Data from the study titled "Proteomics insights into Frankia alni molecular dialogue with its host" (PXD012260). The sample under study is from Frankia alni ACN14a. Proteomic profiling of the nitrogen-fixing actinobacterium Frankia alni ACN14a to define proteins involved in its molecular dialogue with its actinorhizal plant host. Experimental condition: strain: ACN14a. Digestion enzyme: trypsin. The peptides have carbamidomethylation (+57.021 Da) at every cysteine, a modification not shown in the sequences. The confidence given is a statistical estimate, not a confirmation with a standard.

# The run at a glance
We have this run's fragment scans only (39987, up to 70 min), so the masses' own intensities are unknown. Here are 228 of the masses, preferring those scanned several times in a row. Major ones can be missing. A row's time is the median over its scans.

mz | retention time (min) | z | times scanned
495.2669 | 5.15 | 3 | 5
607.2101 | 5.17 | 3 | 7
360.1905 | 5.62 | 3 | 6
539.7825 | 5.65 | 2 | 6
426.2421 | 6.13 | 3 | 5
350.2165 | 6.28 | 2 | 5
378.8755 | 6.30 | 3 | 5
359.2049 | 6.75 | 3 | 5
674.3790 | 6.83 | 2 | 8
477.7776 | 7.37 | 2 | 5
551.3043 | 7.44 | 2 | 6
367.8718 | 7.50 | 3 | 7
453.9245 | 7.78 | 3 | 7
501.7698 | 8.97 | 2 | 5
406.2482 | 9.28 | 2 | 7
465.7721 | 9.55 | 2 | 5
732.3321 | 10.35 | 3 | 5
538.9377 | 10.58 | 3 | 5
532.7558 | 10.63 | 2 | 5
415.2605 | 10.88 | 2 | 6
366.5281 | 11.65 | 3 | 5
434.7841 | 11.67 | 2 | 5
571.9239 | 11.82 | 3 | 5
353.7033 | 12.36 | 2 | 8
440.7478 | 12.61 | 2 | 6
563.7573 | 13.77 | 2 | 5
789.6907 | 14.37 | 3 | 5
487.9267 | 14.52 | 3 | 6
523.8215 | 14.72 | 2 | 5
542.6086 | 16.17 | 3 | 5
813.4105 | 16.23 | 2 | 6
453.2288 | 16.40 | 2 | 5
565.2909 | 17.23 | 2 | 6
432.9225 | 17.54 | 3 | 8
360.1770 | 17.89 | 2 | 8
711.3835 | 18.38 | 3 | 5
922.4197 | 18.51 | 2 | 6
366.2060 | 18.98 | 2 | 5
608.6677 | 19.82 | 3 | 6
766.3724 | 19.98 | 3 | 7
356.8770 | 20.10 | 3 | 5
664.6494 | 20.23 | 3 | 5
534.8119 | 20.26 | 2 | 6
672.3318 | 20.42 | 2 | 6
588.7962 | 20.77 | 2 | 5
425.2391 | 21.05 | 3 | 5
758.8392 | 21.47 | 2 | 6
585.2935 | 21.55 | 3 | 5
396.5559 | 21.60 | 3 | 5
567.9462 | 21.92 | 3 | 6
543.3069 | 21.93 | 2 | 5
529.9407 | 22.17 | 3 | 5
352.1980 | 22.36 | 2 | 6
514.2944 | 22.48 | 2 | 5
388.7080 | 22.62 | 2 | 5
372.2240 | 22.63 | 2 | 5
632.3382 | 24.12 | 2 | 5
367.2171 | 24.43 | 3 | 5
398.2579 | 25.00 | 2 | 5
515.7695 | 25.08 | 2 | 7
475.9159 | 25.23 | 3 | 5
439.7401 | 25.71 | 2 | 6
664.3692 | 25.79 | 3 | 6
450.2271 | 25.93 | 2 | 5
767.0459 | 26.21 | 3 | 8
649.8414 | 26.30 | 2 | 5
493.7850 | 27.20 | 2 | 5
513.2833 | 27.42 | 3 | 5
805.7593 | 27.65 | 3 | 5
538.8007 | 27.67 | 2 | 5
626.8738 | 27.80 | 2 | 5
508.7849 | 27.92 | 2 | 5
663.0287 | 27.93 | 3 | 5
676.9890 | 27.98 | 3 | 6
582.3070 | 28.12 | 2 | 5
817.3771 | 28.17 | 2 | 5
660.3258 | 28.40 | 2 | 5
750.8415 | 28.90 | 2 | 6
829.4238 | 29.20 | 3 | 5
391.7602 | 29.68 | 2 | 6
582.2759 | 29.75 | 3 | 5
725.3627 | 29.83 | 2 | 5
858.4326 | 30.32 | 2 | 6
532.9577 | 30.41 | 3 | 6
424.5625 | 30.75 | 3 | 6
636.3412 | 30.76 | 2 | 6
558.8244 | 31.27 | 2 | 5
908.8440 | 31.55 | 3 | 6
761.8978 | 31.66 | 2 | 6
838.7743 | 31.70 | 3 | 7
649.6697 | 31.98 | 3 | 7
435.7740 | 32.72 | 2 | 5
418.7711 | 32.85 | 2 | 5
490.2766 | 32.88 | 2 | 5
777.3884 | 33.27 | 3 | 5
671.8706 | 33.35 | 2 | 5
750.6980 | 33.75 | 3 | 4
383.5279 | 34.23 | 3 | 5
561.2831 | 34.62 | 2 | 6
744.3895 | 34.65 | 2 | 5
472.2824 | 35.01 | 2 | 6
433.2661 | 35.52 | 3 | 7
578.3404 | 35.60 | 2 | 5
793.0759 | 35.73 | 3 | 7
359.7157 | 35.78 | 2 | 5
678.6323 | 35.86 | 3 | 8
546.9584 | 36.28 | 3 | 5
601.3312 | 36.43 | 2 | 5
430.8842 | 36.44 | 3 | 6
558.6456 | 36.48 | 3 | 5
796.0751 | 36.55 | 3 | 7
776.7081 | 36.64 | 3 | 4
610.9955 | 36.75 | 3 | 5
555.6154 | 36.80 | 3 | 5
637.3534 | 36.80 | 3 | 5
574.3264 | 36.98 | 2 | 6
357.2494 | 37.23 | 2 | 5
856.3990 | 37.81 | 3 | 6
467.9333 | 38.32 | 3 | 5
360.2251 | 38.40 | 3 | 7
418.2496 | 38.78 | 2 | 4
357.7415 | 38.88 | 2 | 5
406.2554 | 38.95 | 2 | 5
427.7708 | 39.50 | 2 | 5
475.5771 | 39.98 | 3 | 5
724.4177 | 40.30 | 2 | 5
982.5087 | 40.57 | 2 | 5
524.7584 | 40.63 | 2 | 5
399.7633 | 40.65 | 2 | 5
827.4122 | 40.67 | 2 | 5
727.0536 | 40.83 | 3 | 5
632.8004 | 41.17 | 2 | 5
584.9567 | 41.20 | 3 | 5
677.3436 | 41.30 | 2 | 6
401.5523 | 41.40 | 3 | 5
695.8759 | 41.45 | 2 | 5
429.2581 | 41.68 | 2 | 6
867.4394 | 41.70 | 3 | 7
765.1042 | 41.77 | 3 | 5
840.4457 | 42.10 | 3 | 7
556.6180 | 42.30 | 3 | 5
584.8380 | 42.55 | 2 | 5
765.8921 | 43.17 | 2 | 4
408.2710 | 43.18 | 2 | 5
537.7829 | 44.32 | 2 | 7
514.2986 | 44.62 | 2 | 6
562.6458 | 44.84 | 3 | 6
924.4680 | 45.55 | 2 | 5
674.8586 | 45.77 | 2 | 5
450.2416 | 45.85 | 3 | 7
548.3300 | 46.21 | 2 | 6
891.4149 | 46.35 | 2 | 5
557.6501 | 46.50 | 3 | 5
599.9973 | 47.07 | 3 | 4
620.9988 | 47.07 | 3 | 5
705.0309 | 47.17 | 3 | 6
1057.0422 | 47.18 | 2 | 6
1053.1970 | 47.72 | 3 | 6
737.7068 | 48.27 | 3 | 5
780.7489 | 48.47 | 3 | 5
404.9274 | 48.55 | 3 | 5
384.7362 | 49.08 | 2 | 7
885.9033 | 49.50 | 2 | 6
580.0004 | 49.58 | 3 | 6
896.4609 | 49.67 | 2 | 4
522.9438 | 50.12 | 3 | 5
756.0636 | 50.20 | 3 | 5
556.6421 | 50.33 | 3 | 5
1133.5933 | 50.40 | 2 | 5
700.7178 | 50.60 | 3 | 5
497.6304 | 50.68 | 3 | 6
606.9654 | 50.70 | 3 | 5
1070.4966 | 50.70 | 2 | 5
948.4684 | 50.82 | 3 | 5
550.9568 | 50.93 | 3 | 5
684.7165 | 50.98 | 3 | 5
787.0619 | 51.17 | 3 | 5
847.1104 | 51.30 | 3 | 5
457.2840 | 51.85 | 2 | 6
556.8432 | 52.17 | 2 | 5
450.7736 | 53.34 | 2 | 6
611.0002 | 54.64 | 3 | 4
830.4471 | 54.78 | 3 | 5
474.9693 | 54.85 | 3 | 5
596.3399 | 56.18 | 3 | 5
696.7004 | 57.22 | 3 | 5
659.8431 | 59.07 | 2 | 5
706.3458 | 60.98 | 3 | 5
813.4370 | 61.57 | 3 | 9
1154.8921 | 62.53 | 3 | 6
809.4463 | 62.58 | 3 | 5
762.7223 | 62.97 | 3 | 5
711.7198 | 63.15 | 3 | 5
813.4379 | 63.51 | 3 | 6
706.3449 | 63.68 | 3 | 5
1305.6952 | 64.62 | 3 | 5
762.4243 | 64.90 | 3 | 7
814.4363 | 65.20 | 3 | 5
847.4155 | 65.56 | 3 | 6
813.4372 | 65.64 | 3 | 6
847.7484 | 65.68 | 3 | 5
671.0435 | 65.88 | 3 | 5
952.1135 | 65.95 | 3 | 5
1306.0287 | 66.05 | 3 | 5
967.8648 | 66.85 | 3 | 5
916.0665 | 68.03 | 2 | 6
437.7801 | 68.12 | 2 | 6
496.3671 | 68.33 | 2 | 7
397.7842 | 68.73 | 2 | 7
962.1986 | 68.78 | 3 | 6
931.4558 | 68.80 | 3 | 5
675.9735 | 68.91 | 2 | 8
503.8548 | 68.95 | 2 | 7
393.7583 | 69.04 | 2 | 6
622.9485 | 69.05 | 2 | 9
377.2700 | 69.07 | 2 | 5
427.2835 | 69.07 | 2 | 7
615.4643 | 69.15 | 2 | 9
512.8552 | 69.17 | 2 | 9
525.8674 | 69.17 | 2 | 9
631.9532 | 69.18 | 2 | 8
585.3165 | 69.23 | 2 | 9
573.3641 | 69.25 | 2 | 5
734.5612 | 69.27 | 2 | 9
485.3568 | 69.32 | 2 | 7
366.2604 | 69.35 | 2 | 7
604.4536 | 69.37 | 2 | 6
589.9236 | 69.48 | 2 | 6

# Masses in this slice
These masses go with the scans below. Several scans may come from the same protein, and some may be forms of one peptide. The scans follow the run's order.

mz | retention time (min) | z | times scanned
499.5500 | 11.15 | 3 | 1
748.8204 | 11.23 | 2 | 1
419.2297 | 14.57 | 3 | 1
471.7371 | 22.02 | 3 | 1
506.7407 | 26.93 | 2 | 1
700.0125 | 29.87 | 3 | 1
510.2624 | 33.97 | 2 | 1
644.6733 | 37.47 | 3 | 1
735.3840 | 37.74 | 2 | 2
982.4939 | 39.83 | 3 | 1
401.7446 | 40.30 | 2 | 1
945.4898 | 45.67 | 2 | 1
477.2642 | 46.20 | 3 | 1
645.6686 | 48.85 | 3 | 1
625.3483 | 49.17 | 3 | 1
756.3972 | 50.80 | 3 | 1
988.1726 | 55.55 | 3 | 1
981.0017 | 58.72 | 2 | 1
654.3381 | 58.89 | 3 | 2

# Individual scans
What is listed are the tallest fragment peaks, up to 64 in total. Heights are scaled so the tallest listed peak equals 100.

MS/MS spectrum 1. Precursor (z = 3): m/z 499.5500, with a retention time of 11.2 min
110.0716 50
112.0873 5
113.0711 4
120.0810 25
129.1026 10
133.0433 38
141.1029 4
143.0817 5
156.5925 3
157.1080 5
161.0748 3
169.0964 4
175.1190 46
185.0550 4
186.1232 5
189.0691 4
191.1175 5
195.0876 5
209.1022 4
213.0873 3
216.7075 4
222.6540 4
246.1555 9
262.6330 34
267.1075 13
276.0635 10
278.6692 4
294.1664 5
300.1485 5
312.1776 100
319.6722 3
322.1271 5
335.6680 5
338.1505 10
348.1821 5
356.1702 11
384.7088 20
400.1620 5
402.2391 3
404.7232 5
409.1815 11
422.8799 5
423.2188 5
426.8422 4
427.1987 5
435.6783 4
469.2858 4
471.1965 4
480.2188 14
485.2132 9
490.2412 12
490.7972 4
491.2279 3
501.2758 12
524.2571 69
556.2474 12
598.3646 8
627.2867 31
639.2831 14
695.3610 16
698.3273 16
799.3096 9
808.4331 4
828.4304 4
Annotation:
- imm H, 110.0716
- imm R-17, 112.0873
- imm F, 120.0810
- imm C(cam), 133.0433
- internal AA, 143.0817
- y2^2+, 156.5925
- y1-18, 157.1080
- y1, 175.1190
- a2, 191.1175
- internal AH, 209.1022
- internal DP, 213.0873
- y4^2+, 262.6330
- internal HE, 267.1075
- internal CD, 276.0635
- y2-18, 294.1664
- y2, 312.1776
- b3, 356.1702
- y6^2+, 400.1620
- internal AHEA, 409.1815
- y3, 427.1987
- y7^2+, 435.6783
- y8^2+, 471.1965
- b4, 485.2132
- y4, 524.2571
- b5, 556.2474
- b6, 627.2867
- y5, 639.2831
- b7, 698.3273
- y6, 799.3096
Peptide: FAHEAAACDPDHR (99%)
Protein: Translocation protein TolB (FRAAL5628, Q0RE51)

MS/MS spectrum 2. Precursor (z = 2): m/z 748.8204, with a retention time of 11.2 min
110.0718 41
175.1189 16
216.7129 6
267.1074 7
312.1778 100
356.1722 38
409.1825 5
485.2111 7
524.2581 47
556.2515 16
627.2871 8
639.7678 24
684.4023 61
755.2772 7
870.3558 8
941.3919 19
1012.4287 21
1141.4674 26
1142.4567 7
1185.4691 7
Same neutral mass as scan 1, at another charge and at about the same time. Shared peaks include scan 1's b3, b4, b5, b6, y1, y2 and y4.
Annotation:
- imm H, 110.0718
- y1, 175.1189
- internal HE, 267.1074
- y2, 312.1778
- b3, 356.1722
- internal AHEA, 409.1825
- b4, 485.2111
- y4, 524.2581
- b5, 556.2515
- b6, 627.2871
- y11^2+, 639.7678
- y7, 870.3558
- y8, 941.3919
- y9, 1012.4287
- y10, 1141.4674
- b11, 1185.4691
Peptide: FAHEAAACDPDHR (99%)
Protein: Translocation protein TolB (FRAAL5628, Q0RE51)

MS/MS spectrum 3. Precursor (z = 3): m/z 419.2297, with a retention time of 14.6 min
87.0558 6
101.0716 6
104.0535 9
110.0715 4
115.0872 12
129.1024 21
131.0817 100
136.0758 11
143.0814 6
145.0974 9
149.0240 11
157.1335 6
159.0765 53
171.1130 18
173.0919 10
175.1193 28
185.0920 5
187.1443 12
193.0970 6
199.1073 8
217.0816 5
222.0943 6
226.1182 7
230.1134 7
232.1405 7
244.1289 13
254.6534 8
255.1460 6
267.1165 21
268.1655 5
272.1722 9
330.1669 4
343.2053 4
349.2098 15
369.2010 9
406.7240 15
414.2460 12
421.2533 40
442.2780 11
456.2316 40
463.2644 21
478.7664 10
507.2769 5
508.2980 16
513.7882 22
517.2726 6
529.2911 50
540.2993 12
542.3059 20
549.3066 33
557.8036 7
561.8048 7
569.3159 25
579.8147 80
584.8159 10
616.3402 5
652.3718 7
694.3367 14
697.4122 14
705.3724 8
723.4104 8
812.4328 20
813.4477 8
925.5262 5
Annotation:
- imm H, 110.0715
- internal AA-28, 115.0872
- a2, 131.0817
- internal AA, 143.0814
- internal AT-28, 145.0974
- b2, 159.0765
- internal AT, 173.0919
- y1, 175.1193
- b3, 230.1134
- y2, 232.1405
- internal DK, 244.1289
- internal TLD, 330.1669
- y6^2+, 349.2098
- y3, 369.2010
- y7^2+, 406.7240
- y4, 456.2316
- y8^2+, 463.2644
- y9^2+, 513.7882
- y10-18^2+, 540.2993
- y10^2+, 549.3066
- y5, 569.3159
- y6, 697.4122
- y7, 812.4328
- y8, 925.5262
Peptide: SAATLDKISHGR (99%)
Protein: Alkanesulfonate monooxygenase (FMNH2-dependent aliphatic sulfonate monooxygenase 1) (FRAAL3305, Q0RKK9)

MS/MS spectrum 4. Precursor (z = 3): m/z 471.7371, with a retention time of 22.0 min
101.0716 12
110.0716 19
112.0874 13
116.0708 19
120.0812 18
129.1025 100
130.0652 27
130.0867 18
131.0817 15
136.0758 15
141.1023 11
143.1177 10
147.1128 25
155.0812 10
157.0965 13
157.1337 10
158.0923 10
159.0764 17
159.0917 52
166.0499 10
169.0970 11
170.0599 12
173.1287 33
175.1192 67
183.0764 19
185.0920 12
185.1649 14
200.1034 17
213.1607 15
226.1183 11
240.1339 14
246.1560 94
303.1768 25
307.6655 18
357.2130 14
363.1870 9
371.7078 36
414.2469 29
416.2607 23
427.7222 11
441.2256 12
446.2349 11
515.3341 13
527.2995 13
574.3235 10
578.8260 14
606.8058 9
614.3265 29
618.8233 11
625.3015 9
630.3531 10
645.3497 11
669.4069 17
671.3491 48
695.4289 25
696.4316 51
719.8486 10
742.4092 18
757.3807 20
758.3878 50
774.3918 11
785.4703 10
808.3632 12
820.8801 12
Annotation: nothing assigned
Peptide: unidentified

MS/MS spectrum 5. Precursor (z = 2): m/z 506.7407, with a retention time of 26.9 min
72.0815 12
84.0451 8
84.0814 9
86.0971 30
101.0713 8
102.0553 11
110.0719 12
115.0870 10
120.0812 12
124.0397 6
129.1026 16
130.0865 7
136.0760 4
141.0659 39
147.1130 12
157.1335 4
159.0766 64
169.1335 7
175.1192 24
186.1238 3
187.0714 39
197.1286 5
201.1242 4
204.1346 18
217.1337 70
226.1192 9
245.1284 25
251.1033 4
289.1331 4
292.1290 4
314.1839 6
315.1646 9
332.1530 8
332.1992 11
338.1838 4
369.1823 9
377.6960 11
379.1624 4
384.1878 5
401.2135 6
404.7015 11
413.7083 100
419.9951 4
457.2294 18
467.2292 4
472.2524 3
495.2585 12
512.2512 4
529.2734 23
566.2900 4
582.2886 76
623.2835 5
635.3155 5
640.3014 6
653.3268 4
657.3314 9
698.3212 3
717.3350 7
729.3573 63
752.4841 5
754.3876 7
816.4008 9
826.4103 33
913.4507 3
Annotation:
- imm E-18, 84.0451
- imm K-17, 84.0814
- imm Q, 101.0713
- imm E, 102.0553
- imm F, 120.0812
- y1-18, 129.1026
- y1-17, 130.0865
- imm Y, 136.0760
- y1, 147.1130
- a2, 159.0766
- y2-18, 186.1238
- b2, 187.0714
- y2, 204.1346
- internal PF-28, 217.1337
- internal PF, 245.1284
- internal SY, 251.1033
- internal YQ, 292.1290
- y3-18, 314.1839
- y3-17, 315.1646
- internal SYQ, 379.1624
- y7-18^2+, 404.7015
- y7^2+, 413.7083
- y4, 495.2585
- y5, 582.2886
- internal PFSYQ, 623.2835
- y6, 729.3573
- y7, 826.4103
Peptide: GEPFSYQGK (99%)
Protein: Alkanesulfonate monooxygenase (FMNH2-dependent aliphatic sulfonate monooxygenase 1) (FRAAL3305, Q0RKK9)

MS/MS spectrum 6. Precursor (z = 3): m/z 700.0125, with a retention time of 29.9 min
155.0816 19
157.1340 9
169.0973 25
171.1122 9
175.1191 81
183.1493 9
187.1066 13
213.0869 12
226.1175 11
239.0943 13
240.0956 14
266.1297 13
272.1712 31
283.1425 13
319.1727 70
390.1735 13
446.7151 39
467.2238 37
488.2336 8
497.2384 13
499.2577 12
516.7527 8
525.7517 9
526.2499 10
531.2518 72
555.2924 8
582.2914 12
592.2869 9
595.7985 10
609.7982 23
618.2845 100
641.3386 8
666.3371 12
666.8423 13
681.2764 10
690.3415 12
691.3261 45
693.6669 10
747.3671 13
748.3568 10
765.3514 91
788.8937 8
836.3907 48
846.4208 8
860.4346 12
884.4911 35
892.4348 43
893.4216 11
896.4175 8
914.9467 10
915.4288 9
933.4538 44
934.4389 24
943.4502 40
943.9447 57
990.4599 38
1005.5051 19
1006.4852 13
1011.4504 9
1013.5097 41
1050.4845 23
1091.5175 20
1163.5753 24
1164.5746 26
Annotation:
- internal PG, 155.0816
- internal PA, 169.0973
- y1, 175.1191
- a2, 183.1493
- internal PD, 213.0869
- internal GPA, 226.1175
- y5^2+, 266.1297
- y3, 319.1727
- b8^2+, 446.7151
- y9^2+, 467.2238
- y5, 531.2518
- b11^2+, 582.2914
- y6, 618.2845
- b13^2+, 666.3371
- b13^2+ iso1, 666.8423
- prec-17^3+, 693.6669
- y7, 765.3514
- y15^2+, 788.8937
- y8, 836.3907
- b8, 892.4348
- y17^2+, 914.9467
- y9-18, 915.4288
- y9, 933.4538
- y18-18^2+, 934.4389
- y18^2+, 943.4502
- y18^2+ iso1, 943.9447
- y10, 990.4599
- b9, 1005.5051
- y11, 1091.5175
- b11, 1163.5753
- b11 iso1, 1164.5746
Peptide: LPGHDRSEITGPAFSPDGSR as its M+2 isotope (99%)
Protein: Translocation protein TolB (FRAAL5628, Q0RE51)

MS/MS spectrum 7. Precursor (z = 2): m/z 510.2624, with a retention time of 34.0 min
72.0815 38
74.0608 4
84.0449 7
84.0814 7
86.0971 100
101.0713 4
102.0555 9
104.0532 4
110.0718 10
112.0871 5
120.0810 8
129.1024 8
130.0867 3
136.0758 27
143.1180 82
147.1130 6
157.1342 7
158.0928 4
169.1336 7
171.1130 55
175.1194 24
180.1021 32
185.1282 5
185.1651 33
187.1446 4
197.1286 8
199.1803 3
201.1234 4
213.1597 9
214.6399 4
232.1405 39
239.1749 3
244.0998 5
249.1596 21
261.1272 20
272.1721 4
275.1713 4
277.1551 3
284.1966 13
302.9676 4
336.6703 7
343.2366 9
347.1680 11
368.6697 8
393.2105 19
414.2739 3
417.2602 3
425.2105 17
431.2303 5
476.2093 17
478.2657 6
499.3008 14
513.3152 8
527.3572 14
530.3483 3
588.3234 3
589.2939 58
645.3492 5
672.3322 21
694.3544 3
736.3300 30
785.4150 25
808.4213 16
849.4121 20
Annotation:
- imm V, 72.0815
- imm E-18, 84.0449
- imm L/I, 86.0971
- imm E, 102.0555
- imm M, 104.0532
- imm R-17, 112.0871
- a2, 143.1180
- y1-17, 158.0928
- b2, 171.1130
- y1, 175.1194
- internal VL-28, 185.1651
- internal VL, 213.1597
- y2, 232.1405
- internal LM(ox), 261.1272
- b3, 284.1966
- y6-64^2+, 336.6703
- y3, 347.1680
- y6^2+, 368.6697
- y7-64^2+, 393.2105
- y7^2+, 425.2105
- b4, 431.2303
- y4, 476.2093
- prec-64^2+, 478.2657
- y5, 589.2939
- y6-64, 672.3322
- y6, 736.3300
- y7-64, 785.4150
- y7, 849.4121
Peptide: AVLM(ox)LEDGR (99%)
Protein: Carbamoyl phosphate synthase small chain (carA, Q0RF80)

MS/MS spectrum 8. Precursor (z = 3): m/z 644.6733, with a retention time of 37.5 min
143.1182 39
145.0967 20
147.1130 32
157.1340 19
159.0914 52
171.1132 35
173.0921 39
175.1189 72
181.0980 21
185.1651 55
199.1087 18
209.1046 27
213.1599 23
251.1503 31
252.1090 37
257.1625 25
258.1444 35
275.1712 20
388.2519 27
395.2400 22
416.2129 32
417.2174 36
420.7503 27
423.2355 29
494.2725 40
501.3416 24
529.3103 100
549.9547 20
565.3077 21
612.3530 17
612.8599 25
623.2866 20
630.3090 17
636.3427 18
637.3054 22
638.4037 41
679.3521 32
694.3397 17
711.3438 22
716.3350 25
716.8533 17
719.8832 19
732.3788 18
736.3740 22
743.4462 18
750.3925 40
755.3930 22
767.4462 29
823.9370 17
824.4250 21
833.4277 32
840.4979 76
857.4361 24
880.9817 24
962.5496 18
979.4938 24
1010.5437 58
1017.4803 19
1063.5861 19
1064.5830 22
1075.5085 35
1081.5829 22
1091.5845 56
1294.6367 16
Annotation:
- a2, 145.0967
- y1, 147.1130
- imm W, 159.0914
- b2, 173.0921
- internal HA, 209.1046
- internal IH, 251.1503
- y2-18, 257.1625
- y2-17, 258.1444
- y2, 275.1712
- y3, 388.2519
- a4, 395.2400
- b10-18^2+, 417.2174
- b4, 423.2355
- b5, 494.2725
- y4, 501.3416
- b6, 565.3077
- y5, 638.4037
- b8, 679.3521
- b15^2+, 716.3350
- y14^2+, 719.8832
- b9-18, 732.3788
- b9, 750.3925
- y15^2+, 755.3930
- y6, 767.4462
- y16^2+, 823.9370
- b10-18, 833.4277
- b12, 979.4938
- y8, 1010.5437
- y9-18, 1063.5861
- y9-18 iso1, 1064.5830
- y9, 1081.5829
- b14, 1294.6367
Peptide: TAIHAAGGATAGWEHLIQK (99%)
Protein: Uncharacterized protein (FRAAL2226, Q0RNL1)

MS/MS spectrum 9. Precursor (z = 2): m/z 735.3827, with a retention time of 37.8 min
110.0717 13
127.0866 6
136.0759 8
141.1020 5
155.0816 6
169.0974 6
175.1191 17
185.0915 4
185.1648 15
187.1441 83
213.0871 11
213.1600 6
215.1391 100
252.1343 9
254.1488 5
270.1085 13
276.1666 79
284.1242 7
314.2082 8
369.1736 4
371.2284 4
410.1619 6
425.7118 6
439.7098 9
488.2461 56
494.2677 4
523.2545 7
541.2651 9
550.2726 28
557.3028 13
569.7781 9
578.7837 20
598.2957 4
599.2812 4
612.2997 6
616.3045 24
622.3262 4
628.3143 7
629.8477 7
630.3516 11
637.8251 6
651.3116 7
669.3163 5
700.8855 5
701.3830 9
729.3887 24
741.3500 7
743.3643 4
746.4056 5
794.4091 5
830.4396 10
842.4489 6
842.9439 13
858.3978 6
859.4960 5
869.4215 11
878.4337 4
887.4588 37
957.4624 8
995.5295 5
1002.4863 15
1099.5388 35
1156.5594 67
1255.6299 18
Annotation:
- internal GP-28, 127.0866
- internal GP, 155.0816
- y1, 175.1191
- internal PD-28, 185.0915
- internal LV-28, 185.1648
- a2, 187.1441
- internal PD, 213.0871
- internal LV, 213.1600
- b2, 215.1391
- internal VGP, 254.1488
- internal GPD, 270.1085
- y2, 276.1666
- b3, 314.2082
- b4, 371.2284
- y4, 488.2461
- y10-18^2+, 541.2651
- y10^2+, 550.2726
- y11-18^2+, 569.7781
- y11^2+, 578.7837
- y5-18, 598.2957
- y5-17, 599.2812
- internal PDGTLQ, 612.2997
- y5, 616.3045
- y12^2+, 628.3143
- y6, 729.3887
- y7, 830.4396
- y8, 887.4588
- y9, 1002.4863
- y10, 1099.5388
- y11, 1156.5594
- y12, 1255.6299
Peptide: TLVGPDGTLQPDTR (99%)
Protein: Endonuclease/exonuclease/phosphatase domain-containing protein (FRAAL2735, Q0RM73)

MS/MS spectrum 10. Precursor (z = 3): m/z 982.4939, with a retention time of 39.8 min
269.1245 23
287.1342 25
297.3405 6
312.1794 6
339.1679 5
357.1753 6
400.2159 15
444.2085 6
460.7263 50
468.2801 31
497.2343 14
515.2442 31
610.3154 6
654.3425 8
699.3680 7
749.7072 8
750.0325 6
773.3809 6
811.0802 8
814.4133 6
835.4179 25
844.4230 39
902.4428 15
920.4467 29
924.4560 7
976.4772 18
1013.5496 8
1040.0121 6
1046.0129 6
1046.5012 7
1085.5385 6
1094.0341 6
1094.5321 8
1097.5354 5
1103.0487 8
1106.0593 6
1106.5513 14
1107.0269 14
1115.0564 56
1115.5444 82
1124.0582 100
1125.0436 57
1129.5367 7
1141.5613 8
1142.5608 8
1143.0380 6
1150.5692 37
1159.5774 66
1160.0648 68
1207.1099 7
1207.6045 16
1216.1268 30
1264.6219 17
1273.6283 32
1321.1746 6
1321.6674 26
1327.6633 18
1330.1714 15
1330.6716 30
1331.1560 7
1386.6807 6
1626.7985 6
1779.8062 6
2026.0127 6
Annotation:
- b3-18, 269.1245
- b3, 287.1342
- y2, 312.1794
- internal QLD, 357.1753
- b4, 400.2159
- internal SQLD, 444.2085
- y7^2+, 460.7263
- y3, 468.2801
- b5-18, 497.2343
- b5, 515.2442
- b6-18, 610.3154
- y5, 654.3425
- b7, 699.3680
- y14-18^2+, 835.4179
- y14^2+, 844.4230
- y7-18, 902.4428
- y7, 920.4467
- y17^2+, 1040.0121
- y19-18^2+, 1115.0564
- y19-17^2+, 1115.5444
- y19^2+, 1124.0582
- y20-18^2+, 1150.5692
- y20^2+, 1159.5774
- y21-18^2+, 1207.1099
- y21-17^2+, 1207.6045
- y21^2+, 1216.1268
- y22-18^2+, 1264.6219
- y22^2+, 1273.6283
- y23-18^2+, 1321.1746
- y23-17^2+, 1321.6674
- y23^2+, 1330.1714
- y23^2+ iso1, 1330.6716
- b19, 2026.0127
Peptide: ASQLDIAPAYLDATINRPDHEADRHR (90%)
Protein: Alkanesulfonate monooxygenase (FMNH2-dependent aliphatic sulfonate monooxygenase 1) (FRAAL3305, Q0RKK9)

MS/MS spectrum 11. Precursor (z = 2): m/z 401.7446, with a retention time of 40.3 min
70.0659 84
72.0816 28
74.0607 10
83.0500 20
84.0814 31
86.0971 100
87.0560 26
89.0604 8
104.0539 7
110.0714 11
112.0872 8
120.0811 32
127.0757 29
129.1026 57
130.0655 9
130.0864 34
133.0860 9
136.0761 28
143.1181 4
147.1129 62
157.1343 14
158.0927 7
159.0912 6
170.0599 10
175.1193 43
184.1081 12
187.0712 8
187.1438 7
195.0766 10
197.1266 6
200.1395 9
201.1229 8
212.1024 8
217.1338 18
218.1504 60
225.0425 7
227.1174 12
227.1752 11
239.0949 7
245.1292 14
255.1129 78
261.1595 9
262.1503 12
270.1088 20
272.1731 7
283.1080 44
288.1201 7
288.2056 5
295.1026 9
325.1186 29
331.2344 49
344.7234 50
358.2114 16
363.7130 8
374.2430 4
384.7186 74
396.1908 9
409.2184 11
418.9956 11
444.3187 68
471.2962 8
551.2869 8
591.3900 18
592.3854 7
Annotation:
- imm P, 70.0659
- imm K-17, 84.0814
- imm L/I, 86.0971
- a1, 87.0560
- imm F, 120.0811
- y1-18, 129.1026
- y1-17, 130.0864
- y1, 147.1129
- a2, 184.1081
- b2-17, 195.0766
- y2-18, 200.1395
- y2-17, 201.1229
- b2, 212.1024
- internal PF-28, 217.1338
- y2, 218.1504
- internal LL, 227.1752
- internal PF, 245.1292
- internal FL, 261.1595
- y3, 331.2344
- y6^2+, 344.7234
- internal PFL, 358.2114
- internal FLL, 374.2430
- y4, 444.3187
- internal PFLL, 471.2962
- y5, 591.3900
Peptide: NPFLLAK (99%)
Protein: Alkanesulfonate monooxygenase (FMNH2-dependent aliphatic sulfonate monooxygenase 1) (FRAAL3305, Q0RKK9)

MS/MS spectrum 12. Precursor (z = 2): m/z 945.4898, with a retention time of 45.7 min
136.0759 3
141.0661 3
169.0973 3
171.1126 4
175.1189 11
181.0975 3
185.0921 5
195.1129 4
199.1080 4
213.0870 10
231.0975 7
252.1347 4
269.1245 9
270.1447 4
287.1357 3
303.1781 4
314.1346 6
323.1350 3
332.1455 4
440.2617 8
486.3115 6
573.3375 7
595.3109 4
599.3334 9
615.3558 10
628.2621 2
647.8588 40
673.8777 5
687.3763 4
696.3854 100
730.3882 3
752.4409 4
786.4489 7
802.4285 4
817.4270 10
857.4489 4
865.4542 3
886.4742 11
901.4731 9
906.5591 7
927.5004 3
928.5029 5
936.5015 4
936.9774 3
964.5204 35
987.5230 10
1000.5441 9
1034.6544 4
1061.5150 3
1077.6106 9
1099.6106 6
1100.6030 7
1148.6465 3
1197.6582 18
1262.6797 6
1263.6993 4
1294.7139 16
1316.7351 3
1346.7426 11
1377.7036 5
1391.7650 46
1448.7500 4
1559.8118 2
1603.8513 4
Annotation:
- b2-18, 141.0661
- y1, 175.1189
- internal PD-28, 185.0921
- internal PP, 195.1129
- internal PD, 213.0870
- b3-18, 269.1245
- b3, 287.1357
- y3, 303.1781
- y12^2+, 599.3334
- y6, 615.3558
- y13^2+, 647.8588
- y14-18^2+, 687.3763
- y14^2+, 696.3854
- y7, 730.3882
- y16^2+, 802.4285
- y17-18^2+, 857.4489
- y9, 886.4742
- prec-17^2+, 936.9774
- y10, 987.5230
- y11, 1100.6030
- y12, 1197.6582
- y13, 1294.7139
- y14, 1391.7650
- y16, 1603.8513
Peptide: ASQPDPPPLTGVDNVVGAR (99%)
Protein: Translocation protein TolB (FRAAL5628, Q0RE51)

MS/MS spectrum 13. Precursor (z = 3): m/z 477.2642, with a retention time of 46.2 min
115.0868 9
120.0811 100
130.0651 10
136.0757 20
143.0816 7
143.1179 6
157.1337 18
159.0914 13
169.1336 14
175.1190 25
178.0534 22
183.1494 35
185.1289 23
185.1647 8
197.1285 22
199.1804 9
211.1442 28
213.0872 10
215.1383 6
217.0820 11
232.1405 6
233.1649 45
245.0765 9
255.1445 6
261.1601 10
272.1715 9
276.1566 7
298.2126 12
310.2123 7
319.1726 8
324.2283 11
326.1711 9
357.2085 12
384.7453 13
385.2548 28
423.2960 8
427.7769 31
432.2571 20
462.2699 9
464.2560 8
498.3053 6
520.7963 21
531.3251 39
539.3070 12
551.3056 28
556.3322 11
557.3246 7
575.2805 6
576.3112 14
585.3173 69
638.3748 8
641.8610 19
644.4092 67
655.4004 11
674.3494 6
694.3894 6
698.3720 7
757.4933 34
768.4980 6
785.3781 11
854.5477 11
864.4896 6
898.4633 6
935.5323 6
Annotation:
- imm F, 120.0811
- y1, 175.1190
- a2, 233.1649
- y2-17, 255.1445
- b2, 261.1601
- y2, 272.1715
- internal DLP, 326.1711
- y6^2+, 357.2085
- y3, 385.2548
- y8^2+, 464.2560
- y9^2+, 520.7963
- y10-18^2+, 576.3112
- y10^2+, 585.3173
- y11^2+, 641.8610
Peptide: FLELVDRGDLPR (99%)
Protein: Endonuclease (FRAAL1588, Q0RQD2)
Probably mixed in: VPIIVLSGR (2+, m/z 477.31): b2 197.1285, y2 232.1405, b3 310.2123, y3 319.1726, b4 423.2960, y4 432.2571, y5 531.3251, y6 644.4092, y7 757.4933, y8 854.5477

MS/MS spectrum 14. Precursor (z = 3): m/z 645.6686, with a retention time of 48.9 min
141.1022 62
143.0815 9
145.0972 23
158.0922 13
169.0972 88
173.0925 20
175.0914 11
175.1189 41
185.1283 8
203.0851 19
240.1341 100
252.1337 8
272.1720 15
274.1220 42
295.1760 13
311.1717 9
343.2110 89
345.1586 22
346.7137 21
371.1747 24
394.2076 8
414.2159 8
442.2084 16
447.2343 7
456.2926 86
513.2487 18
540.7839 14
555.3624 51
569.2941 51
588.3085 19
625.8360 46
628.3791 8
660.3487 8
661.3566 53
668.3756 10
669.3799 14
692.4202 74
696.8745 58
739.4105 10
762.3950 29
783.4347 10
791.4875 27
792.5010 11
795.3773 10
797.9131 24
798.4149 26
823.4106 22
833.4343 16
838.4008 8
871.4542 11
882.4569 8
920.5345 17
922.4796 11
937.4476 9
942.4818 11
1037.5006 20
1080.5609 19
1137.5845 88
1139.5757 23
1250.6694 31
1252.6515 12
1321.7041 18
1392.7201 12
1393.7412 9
Annotation:
- internal PA-28, 141.1022
- internal AA, 143.0815
- a2, 145.0972
- y1-17, 158.0922
- internal PA, 169.0972
- b2, 173.0925
- internal AM-28, 175.0914
- y1, 175.1189
- internal AL, 185.1283
- internal AM, 203.0851
- internal PAA, 240.1341
- b3-18, 252.1337
- internal AAM, 274.1220
- y3, 343.2110
- internal AAMA, 345.1586
- y6^2+, 346.7137
- internal PAAM, 371.1747
- b5-18, 394.2076
- internal PAAMA, 442.2084
- y4, 456.2926
- internal PAAMAA, 513.2487
- y9^2+, 540.7839
- y5, 555.3624
- y10^2+, 569.2941
- y17^3+, 588.3085
- y11^2+, 625.8360
- y12^2+, 661.3566
- y6, 692.4202
- y13^2+, 696.8745
- y14^2+, 762.3950
- y7, 791.4875
- y15^2+, 797.9131
- b9, 798.4149
- y16^2+, 833.4343
- y8, 920.5345
- y9, 1080.5609
- y10, 1137.5845
- y11, 1250.6694
- y12, 1321.7041
Peptide: ATPAAMAALGCEVHVLPAR (99%)
Protein: Carbamoyl phosphate synthase small chain (carA, Q0RF80)

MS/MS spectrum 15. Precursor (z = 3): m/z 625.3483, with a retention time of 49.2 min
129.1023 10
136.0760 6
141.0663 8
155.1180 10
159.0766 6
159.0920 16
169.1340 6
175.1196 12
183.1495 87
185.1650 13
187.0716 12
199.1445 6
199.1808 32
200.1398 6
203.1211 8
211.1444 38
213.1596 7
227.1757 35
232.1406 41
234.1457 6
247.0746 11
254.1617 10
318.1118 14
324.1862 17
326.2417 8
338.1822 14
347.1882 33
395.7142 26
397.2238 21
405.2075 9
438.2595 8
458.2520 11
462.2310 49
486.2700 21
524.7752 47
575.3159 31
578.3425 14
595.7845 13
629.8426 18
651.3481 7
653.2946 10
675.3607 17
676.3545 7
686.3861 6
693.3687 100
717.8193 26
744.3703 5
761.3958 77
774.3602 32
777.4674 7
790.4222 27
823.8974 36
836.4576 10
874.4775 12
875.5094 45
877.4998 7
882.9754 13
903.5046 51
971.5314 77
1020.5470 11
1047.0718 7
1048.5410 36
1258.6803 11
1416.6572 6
Annotation:
- y1-18, 129.1023
- imm W, 159.0920
- internal PI-28, 183.1495
- internal PI, 211.1444
- y2, 234.1457
- b2, 254.1617
- b6-18^2+, 338.1822
- b6^2+, 347.1882
- b7^2+, 395.7142
- internal PIW, 397.2238
- y4, 405.2075
- y5, 462.2310
- y9^2+, 486.2700
- y6, 575.3159
- b5, 578.3425
- b6-18, 675.3607
- b6, 693.3687
- y7-17, 744.3703
- y7, 761.3958
- b7, 790.4222
- y8, 874.4775
- a8, 875.5094
- b8, 903.5046
- y9, 971.5314
Peptide: PRPVQDPIPIWIGGNSK (99%)
Protein: Alkanesulfonate monooxygenase (FMNH2-dependent aliphatic sulfonate monooxygenase 1) (FRAAL3305, Q0RKK9)

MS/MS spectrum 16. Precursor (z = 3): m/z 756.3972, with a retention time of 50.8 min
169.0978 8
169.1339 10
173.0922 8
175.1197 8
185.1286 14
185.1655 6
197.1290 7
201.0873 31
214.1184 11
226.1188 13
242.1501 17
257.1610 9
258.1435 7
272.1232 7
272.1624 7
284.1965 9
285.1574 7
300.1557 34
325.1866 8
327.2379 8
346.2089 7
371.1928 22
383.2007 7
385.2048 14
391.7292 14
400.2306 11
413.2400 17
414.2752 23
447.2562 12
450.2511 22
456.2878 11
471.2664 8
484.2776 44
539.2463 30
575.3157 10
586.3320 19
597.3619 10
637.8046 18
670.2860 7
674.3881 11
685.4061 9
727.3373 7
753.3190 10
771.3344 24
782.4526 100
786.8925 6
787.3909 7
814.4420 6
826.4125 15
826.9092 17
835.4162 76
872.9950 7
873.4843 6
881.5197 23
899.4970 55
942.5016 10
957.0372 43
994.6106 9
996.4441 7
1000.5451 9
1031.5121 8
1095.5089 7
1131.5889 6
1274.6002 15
Annotation: nothing assigned
Peptide: not identified
Part of the spectrum fits: AEVIAIPPGTADMTPQVQTAQK (3+, m/z 756.06): b2 201.0873, b3 300.1557, y3 346.2089, b4 413.2400, y4 447.2562, b5 484.2776, y5 575.3157, b6 597.3619, y6 674.3881, y8 899.4970, y9 1000.5451, y10 1131.5889

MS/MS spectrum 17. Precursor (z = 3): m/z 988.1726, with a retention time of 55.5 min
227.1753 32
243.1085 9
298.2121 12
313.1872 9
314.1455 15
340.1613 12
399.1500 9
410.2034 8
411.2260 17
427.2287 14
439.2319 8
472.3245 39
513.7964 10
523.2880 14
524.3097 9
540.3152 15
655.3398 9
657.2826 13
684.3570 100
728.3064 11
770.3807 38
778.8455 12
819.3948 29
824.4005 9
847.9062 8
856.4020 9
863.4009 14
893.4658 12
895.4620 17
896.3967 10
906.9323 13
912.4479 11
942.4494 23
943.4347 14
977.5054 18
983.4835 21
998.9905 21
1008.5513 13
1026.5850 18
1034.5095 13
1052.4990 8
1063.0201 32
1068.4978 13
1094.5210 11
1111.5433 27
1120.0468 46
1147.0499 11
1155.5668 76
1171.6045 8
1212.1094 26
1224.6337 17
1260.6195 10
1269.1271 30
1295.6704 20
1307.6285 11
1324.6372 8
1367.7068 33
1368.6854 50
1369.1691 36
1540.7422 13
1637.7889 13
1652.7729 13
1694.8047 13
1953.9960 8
Annotation:
- b2, 227.1753
- internal QN, 243.1085
- b3, 298.2121
- internal IAQ, 313.1872
- internal AQN, 314.1455
- internal GDPE, 399.1500
- y7-17^2+, 427.2287
- y4, 472.3245
- y8^2+, 513.7964
- b5-17, 523.2880
- b5, 540.3152
- y11^2+, 684.3570
- y13^2+, 770.3807
- y15^2+, 856.4020
- y16^2+, 906.9323
- y17^2+, 942.4494
- y18^2+, 998.9905
- y8, 1026.5850
- y19^2+, 1034.5095
- y20^2+, 1063.0201
- y21^2+, 1120.0468
- y22-17^2+, 1147.0499
- y22^2+, 1155.5668
- y23^2+, 1212.1094
- y24-17^2+, 1260.6195
- y24^2+, 1269.1271
- y25-17^2+, 1324.6372
- y11, 1367.7068
Peptide: IIAQNLANGALATGDGDPEDRWPDLLAR (99%)
Protein: Endonuclease/exonuclease/phosphatase domain-containing protein (FRAAL2735, Q0RM73)

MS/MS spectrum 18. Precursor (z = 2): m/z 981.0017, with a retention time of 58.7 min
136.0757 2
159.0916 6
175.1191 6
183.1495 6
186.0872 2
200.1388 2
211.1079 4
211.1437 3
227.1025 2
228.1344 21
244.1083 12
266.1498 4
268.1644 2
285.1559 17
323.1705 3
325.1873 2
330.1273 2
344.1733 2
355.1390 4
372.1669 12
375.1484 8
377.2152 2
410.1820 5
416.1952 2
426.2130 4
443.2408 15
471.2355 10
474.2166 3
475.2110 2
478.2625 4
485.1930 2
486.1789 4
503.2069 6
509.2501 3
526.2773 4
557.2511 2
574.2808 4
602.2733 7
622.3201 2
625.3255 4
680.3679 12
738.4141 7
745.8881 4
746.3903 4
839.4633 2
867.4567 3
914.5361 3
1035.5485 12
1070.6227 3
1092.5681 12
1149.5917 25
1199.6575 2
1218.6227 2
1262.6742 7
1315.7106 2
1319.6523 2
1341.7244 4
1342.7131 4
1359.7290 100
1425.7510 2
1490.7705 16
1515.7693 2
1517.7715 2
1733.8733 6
Annotation:
- imm W, 159.0916
- y1, 175.1191
- internal PL-28, 183.1495
- internal QG, 186.0872
- a2, 200.1388
- b2-17, 211.1079
- internal PL, 211.1437
- b2, 228.1344
- internal GW, 244.1083
- internal PLG, 268.1644
- b3, 285.1559
- internal PLGG, 325.1873
- internal QGW, 372.1669
- internal GWM, 375.1484
- y3, 377.2152
- a4, 443.2408
- b4, 471.2355
- y4, 478.2625
- internal QGWM, 503.2069
- a5, 574.2808
- b5, 602.2733
- y5, 625.3255
- y13^2+, 680.3679
- y6, 738.4141
- y14^2+, 745.8881
- y14^2+ iso1, 746.3903
- y7, 867.4567
- y9, 1035.5485
- y10, 1092.5681
- y11, 1149.5917
- y12, 1262.6742
- b13-17, 1319.6523
- y13-18, 1341.7244
- y13-17, 1342.7131
- y13, 1359.7290
- y14, 1490.7705
- y16, 1733.8733
Peptide: VQGWMPLGGPAELFTTTR (99%)
Protein: Alkanesulfonate monooxygenase (FMNH2-dependent aliphatic sulfonate monooxygenase 1) (FRAAL3305, Q0RKK9)
Probably mixed in: LRELINSDFAAGGGNPEEGVAEAIELLR (3+, m/z 980.84): y8 914.5361, y10 1070.6227, y11 1199.6575, y13 1425.7510

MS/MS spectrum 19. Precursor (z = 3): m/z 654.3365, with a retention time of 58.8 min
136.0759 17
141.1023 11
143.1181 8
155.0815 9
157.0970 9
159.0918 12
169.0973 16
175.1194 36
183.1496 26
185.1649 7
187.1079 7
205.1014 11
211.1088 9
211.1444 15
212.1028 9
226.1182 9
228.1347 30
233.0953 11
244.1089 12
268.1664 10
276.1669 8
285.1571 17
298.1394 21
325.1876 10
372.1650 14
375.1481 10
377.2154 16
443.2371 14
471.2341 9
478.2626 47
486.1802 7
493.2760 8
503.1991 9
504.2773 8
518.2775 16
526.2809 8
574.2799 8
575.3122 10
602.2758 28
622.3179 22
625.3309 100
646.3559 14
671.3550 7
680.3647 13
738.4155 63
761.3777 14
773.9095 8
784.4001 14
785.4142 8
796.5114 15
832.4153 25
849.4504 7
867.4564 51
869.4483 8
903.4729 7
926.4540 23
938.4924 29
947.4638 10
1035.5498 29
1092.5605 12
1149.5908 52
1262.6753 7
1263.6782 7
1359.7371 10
The same neutral mass as scan 18, in a different charge state and at about the same time. Shared peaks include that scan's y6, y7, y9, y10, y11, y12, y13 and y13^2+.
Annotation:
- internal PA-28, 141.1023
- internal GP, 155.0815
- imm W, 159.0918
- internal PA, 169.0973
- y1, 175.1194
- internal PL-28, 183.1496
- b2-17, 211.1088
- internal PL, 211.1444
- internal GGP, 212.1028
- internal GPA, 226.1182
- b2, 228.1347
- internal GW, 244.1089
- internal PLG, 268.1664
- y2, 276.1669
- b3, 285.1571
- internal PAE, 298.1394
- internal PLGG, 325.1876
- internal QGW, 372.1650
- internal GWM, 375.1481
- y3, 377.2154
- a4, 443.2371
- b4, 471.2341
- y4, 478.2626
- internal PLGGPA, 493.2760
- y9^2+, 518.2775
- a5, 574.2799
- b5, 602.2758
- y5, 625.3309
- y13-18^2+, 671.3550
- y13^2+, 680.3647
- y6, 738.4155
- y7-18, 849.4504
- y7, 867.4564
- b9, 926.4540
- y8, 938.4924
- y9, 1035.5498
- y10, 1092.5605
- y11, 1149.5908
- y12, 1262.6753
- y12 iso1, 1263.6782
- y13, 1359.7371
Peptide: VQGWMPLGGPAELFTTTR (99%)
Protein: Alkanesulfonate monooxygenase (FMNH2-dependent aliphatic sulfonate monooxygenase 1) (FRAAL3305, Q0RKK9)

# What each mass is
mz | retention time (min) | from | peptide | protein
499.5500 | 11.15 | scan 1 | FAHEAAACDPDHR | Translocation protein TolB (Q0RE51)
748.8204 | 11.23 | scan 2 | FAHEAAACDPDHR | Translocation protein TolB (Q0RE51)
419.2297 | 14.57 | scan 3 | SAATLDKISHGR | Alkanesulfonate monooxygenase (FMNH2-dependent aliphatic sulfonate monooxygenase 1) (Q0RKK9)
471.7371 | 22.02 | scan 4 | unknown | -
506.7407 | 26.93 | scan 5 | GEPFSYQGK | Alkanesulfonate monooxygenase (FMNH2-dependent aliphatic sulfonate monooxygenase 1) (Q0RKK9)
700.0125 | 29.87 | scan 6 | LPGHDRSEITGPAFSPDGSR as its M+2 isotope | Translocation protein TolB (Q0RE51)
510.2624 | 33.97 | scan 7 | AVLM(ox)LEDGR | carA
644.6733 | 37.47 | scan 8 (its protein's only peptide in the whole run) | TAIHAAGGATAGWEHLIQK | Uncharacterized protein (Q0RNL1) (rests on one peptide)
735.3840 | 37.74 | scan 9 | TLVGPDGTLQPDTR | Endonuclease/exonuclease/phosphatase domain-containing protein (Q0RM73)
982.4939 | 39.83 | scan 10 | ASQLDIAPAYLDATINRPDHEADRHR | Alkanesulfonate monooxygenase (FMNH2-dependent aliphatic sulfonate monooxygenase 1) (Q0RKK9)
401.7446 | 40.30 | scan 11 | NPFLLAK | Alkanesulfonate monooxygenase (FMNH2-dependent aliphatic sulfonate monooxygenase 1) (Q0RKK9)
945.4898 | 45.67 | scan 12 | ASQPDPPPLTGVDNVVGAR | Translocation protein TolB (Q0RE51)
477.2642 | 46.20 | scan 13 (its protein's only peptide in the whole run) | FLELVDRGDLPR | Endonuclease (Q0RQD2) (rests on one peptide)
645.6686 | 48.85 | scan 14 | ATPAAMAALGCEVHVLPAR | carA
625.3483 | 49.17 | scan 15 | PRPVQDPIPIWIGGNSK | Alkanesulfonate monooxygenase (FMNH2-dependent aliphatic sulfonate monooxygenase 1) (Q0RKK9)
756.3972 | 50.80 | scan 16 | unknown | -
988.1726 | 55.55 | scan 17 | IIAQNLANGALATGDGDPEDRWPDLLAR | Endonuclease/exonuclease/phosphatase domain-containing protein (Q0RM73)
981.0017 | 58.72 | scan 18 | VQGWMPLGGPAELFTTTR | Alkanesulfonate monooxygenase (FMNH2-dependent aliphatic sulfonate monooxygenase 1) (Q0RKK9)
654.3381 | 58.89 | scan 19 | VQGWMPLGGPAELFTTTR | Alkanesulfonate monooxygenase (FMNH2-dependent aliphatic sulfonate monooxygenase 1) (Q0RKK9)

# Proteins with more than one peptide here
- Scans 1, 2, 6 and 12: 3 peptides of Translocation protein TolB (FRAAL5628, Q0RE51). These scans cover residues 167-179, 287-305 and 335-354 of its 381 residues.
- Scans 3, 5, 10, 11, 15, 18 and 19: 6 peptides of Alkanesulfonate monooxygenase (FMNH2-dependent aliphatic sulfonate monooxygenase 1) (FRAAL3305, Q0RKK9). These scans cover residues 94-112, 153-161, 172-188, 198-215 and 240-265 of its 303 residues.
- Scans 7 and 14: 2 peptides of Carbamoyl phosphate synthase small chain (carA, Q0RF80). These scans cover residues 36-44 and 240-258 of its 431 residues.
- Scans 9 and 17: 2 peptides of Endonuclease/exonuclease/phosphatase domain-containing protein (FRAAL2735, Q0RM73). These scans cover residues 5-32 and 183-196 of its 281 residues.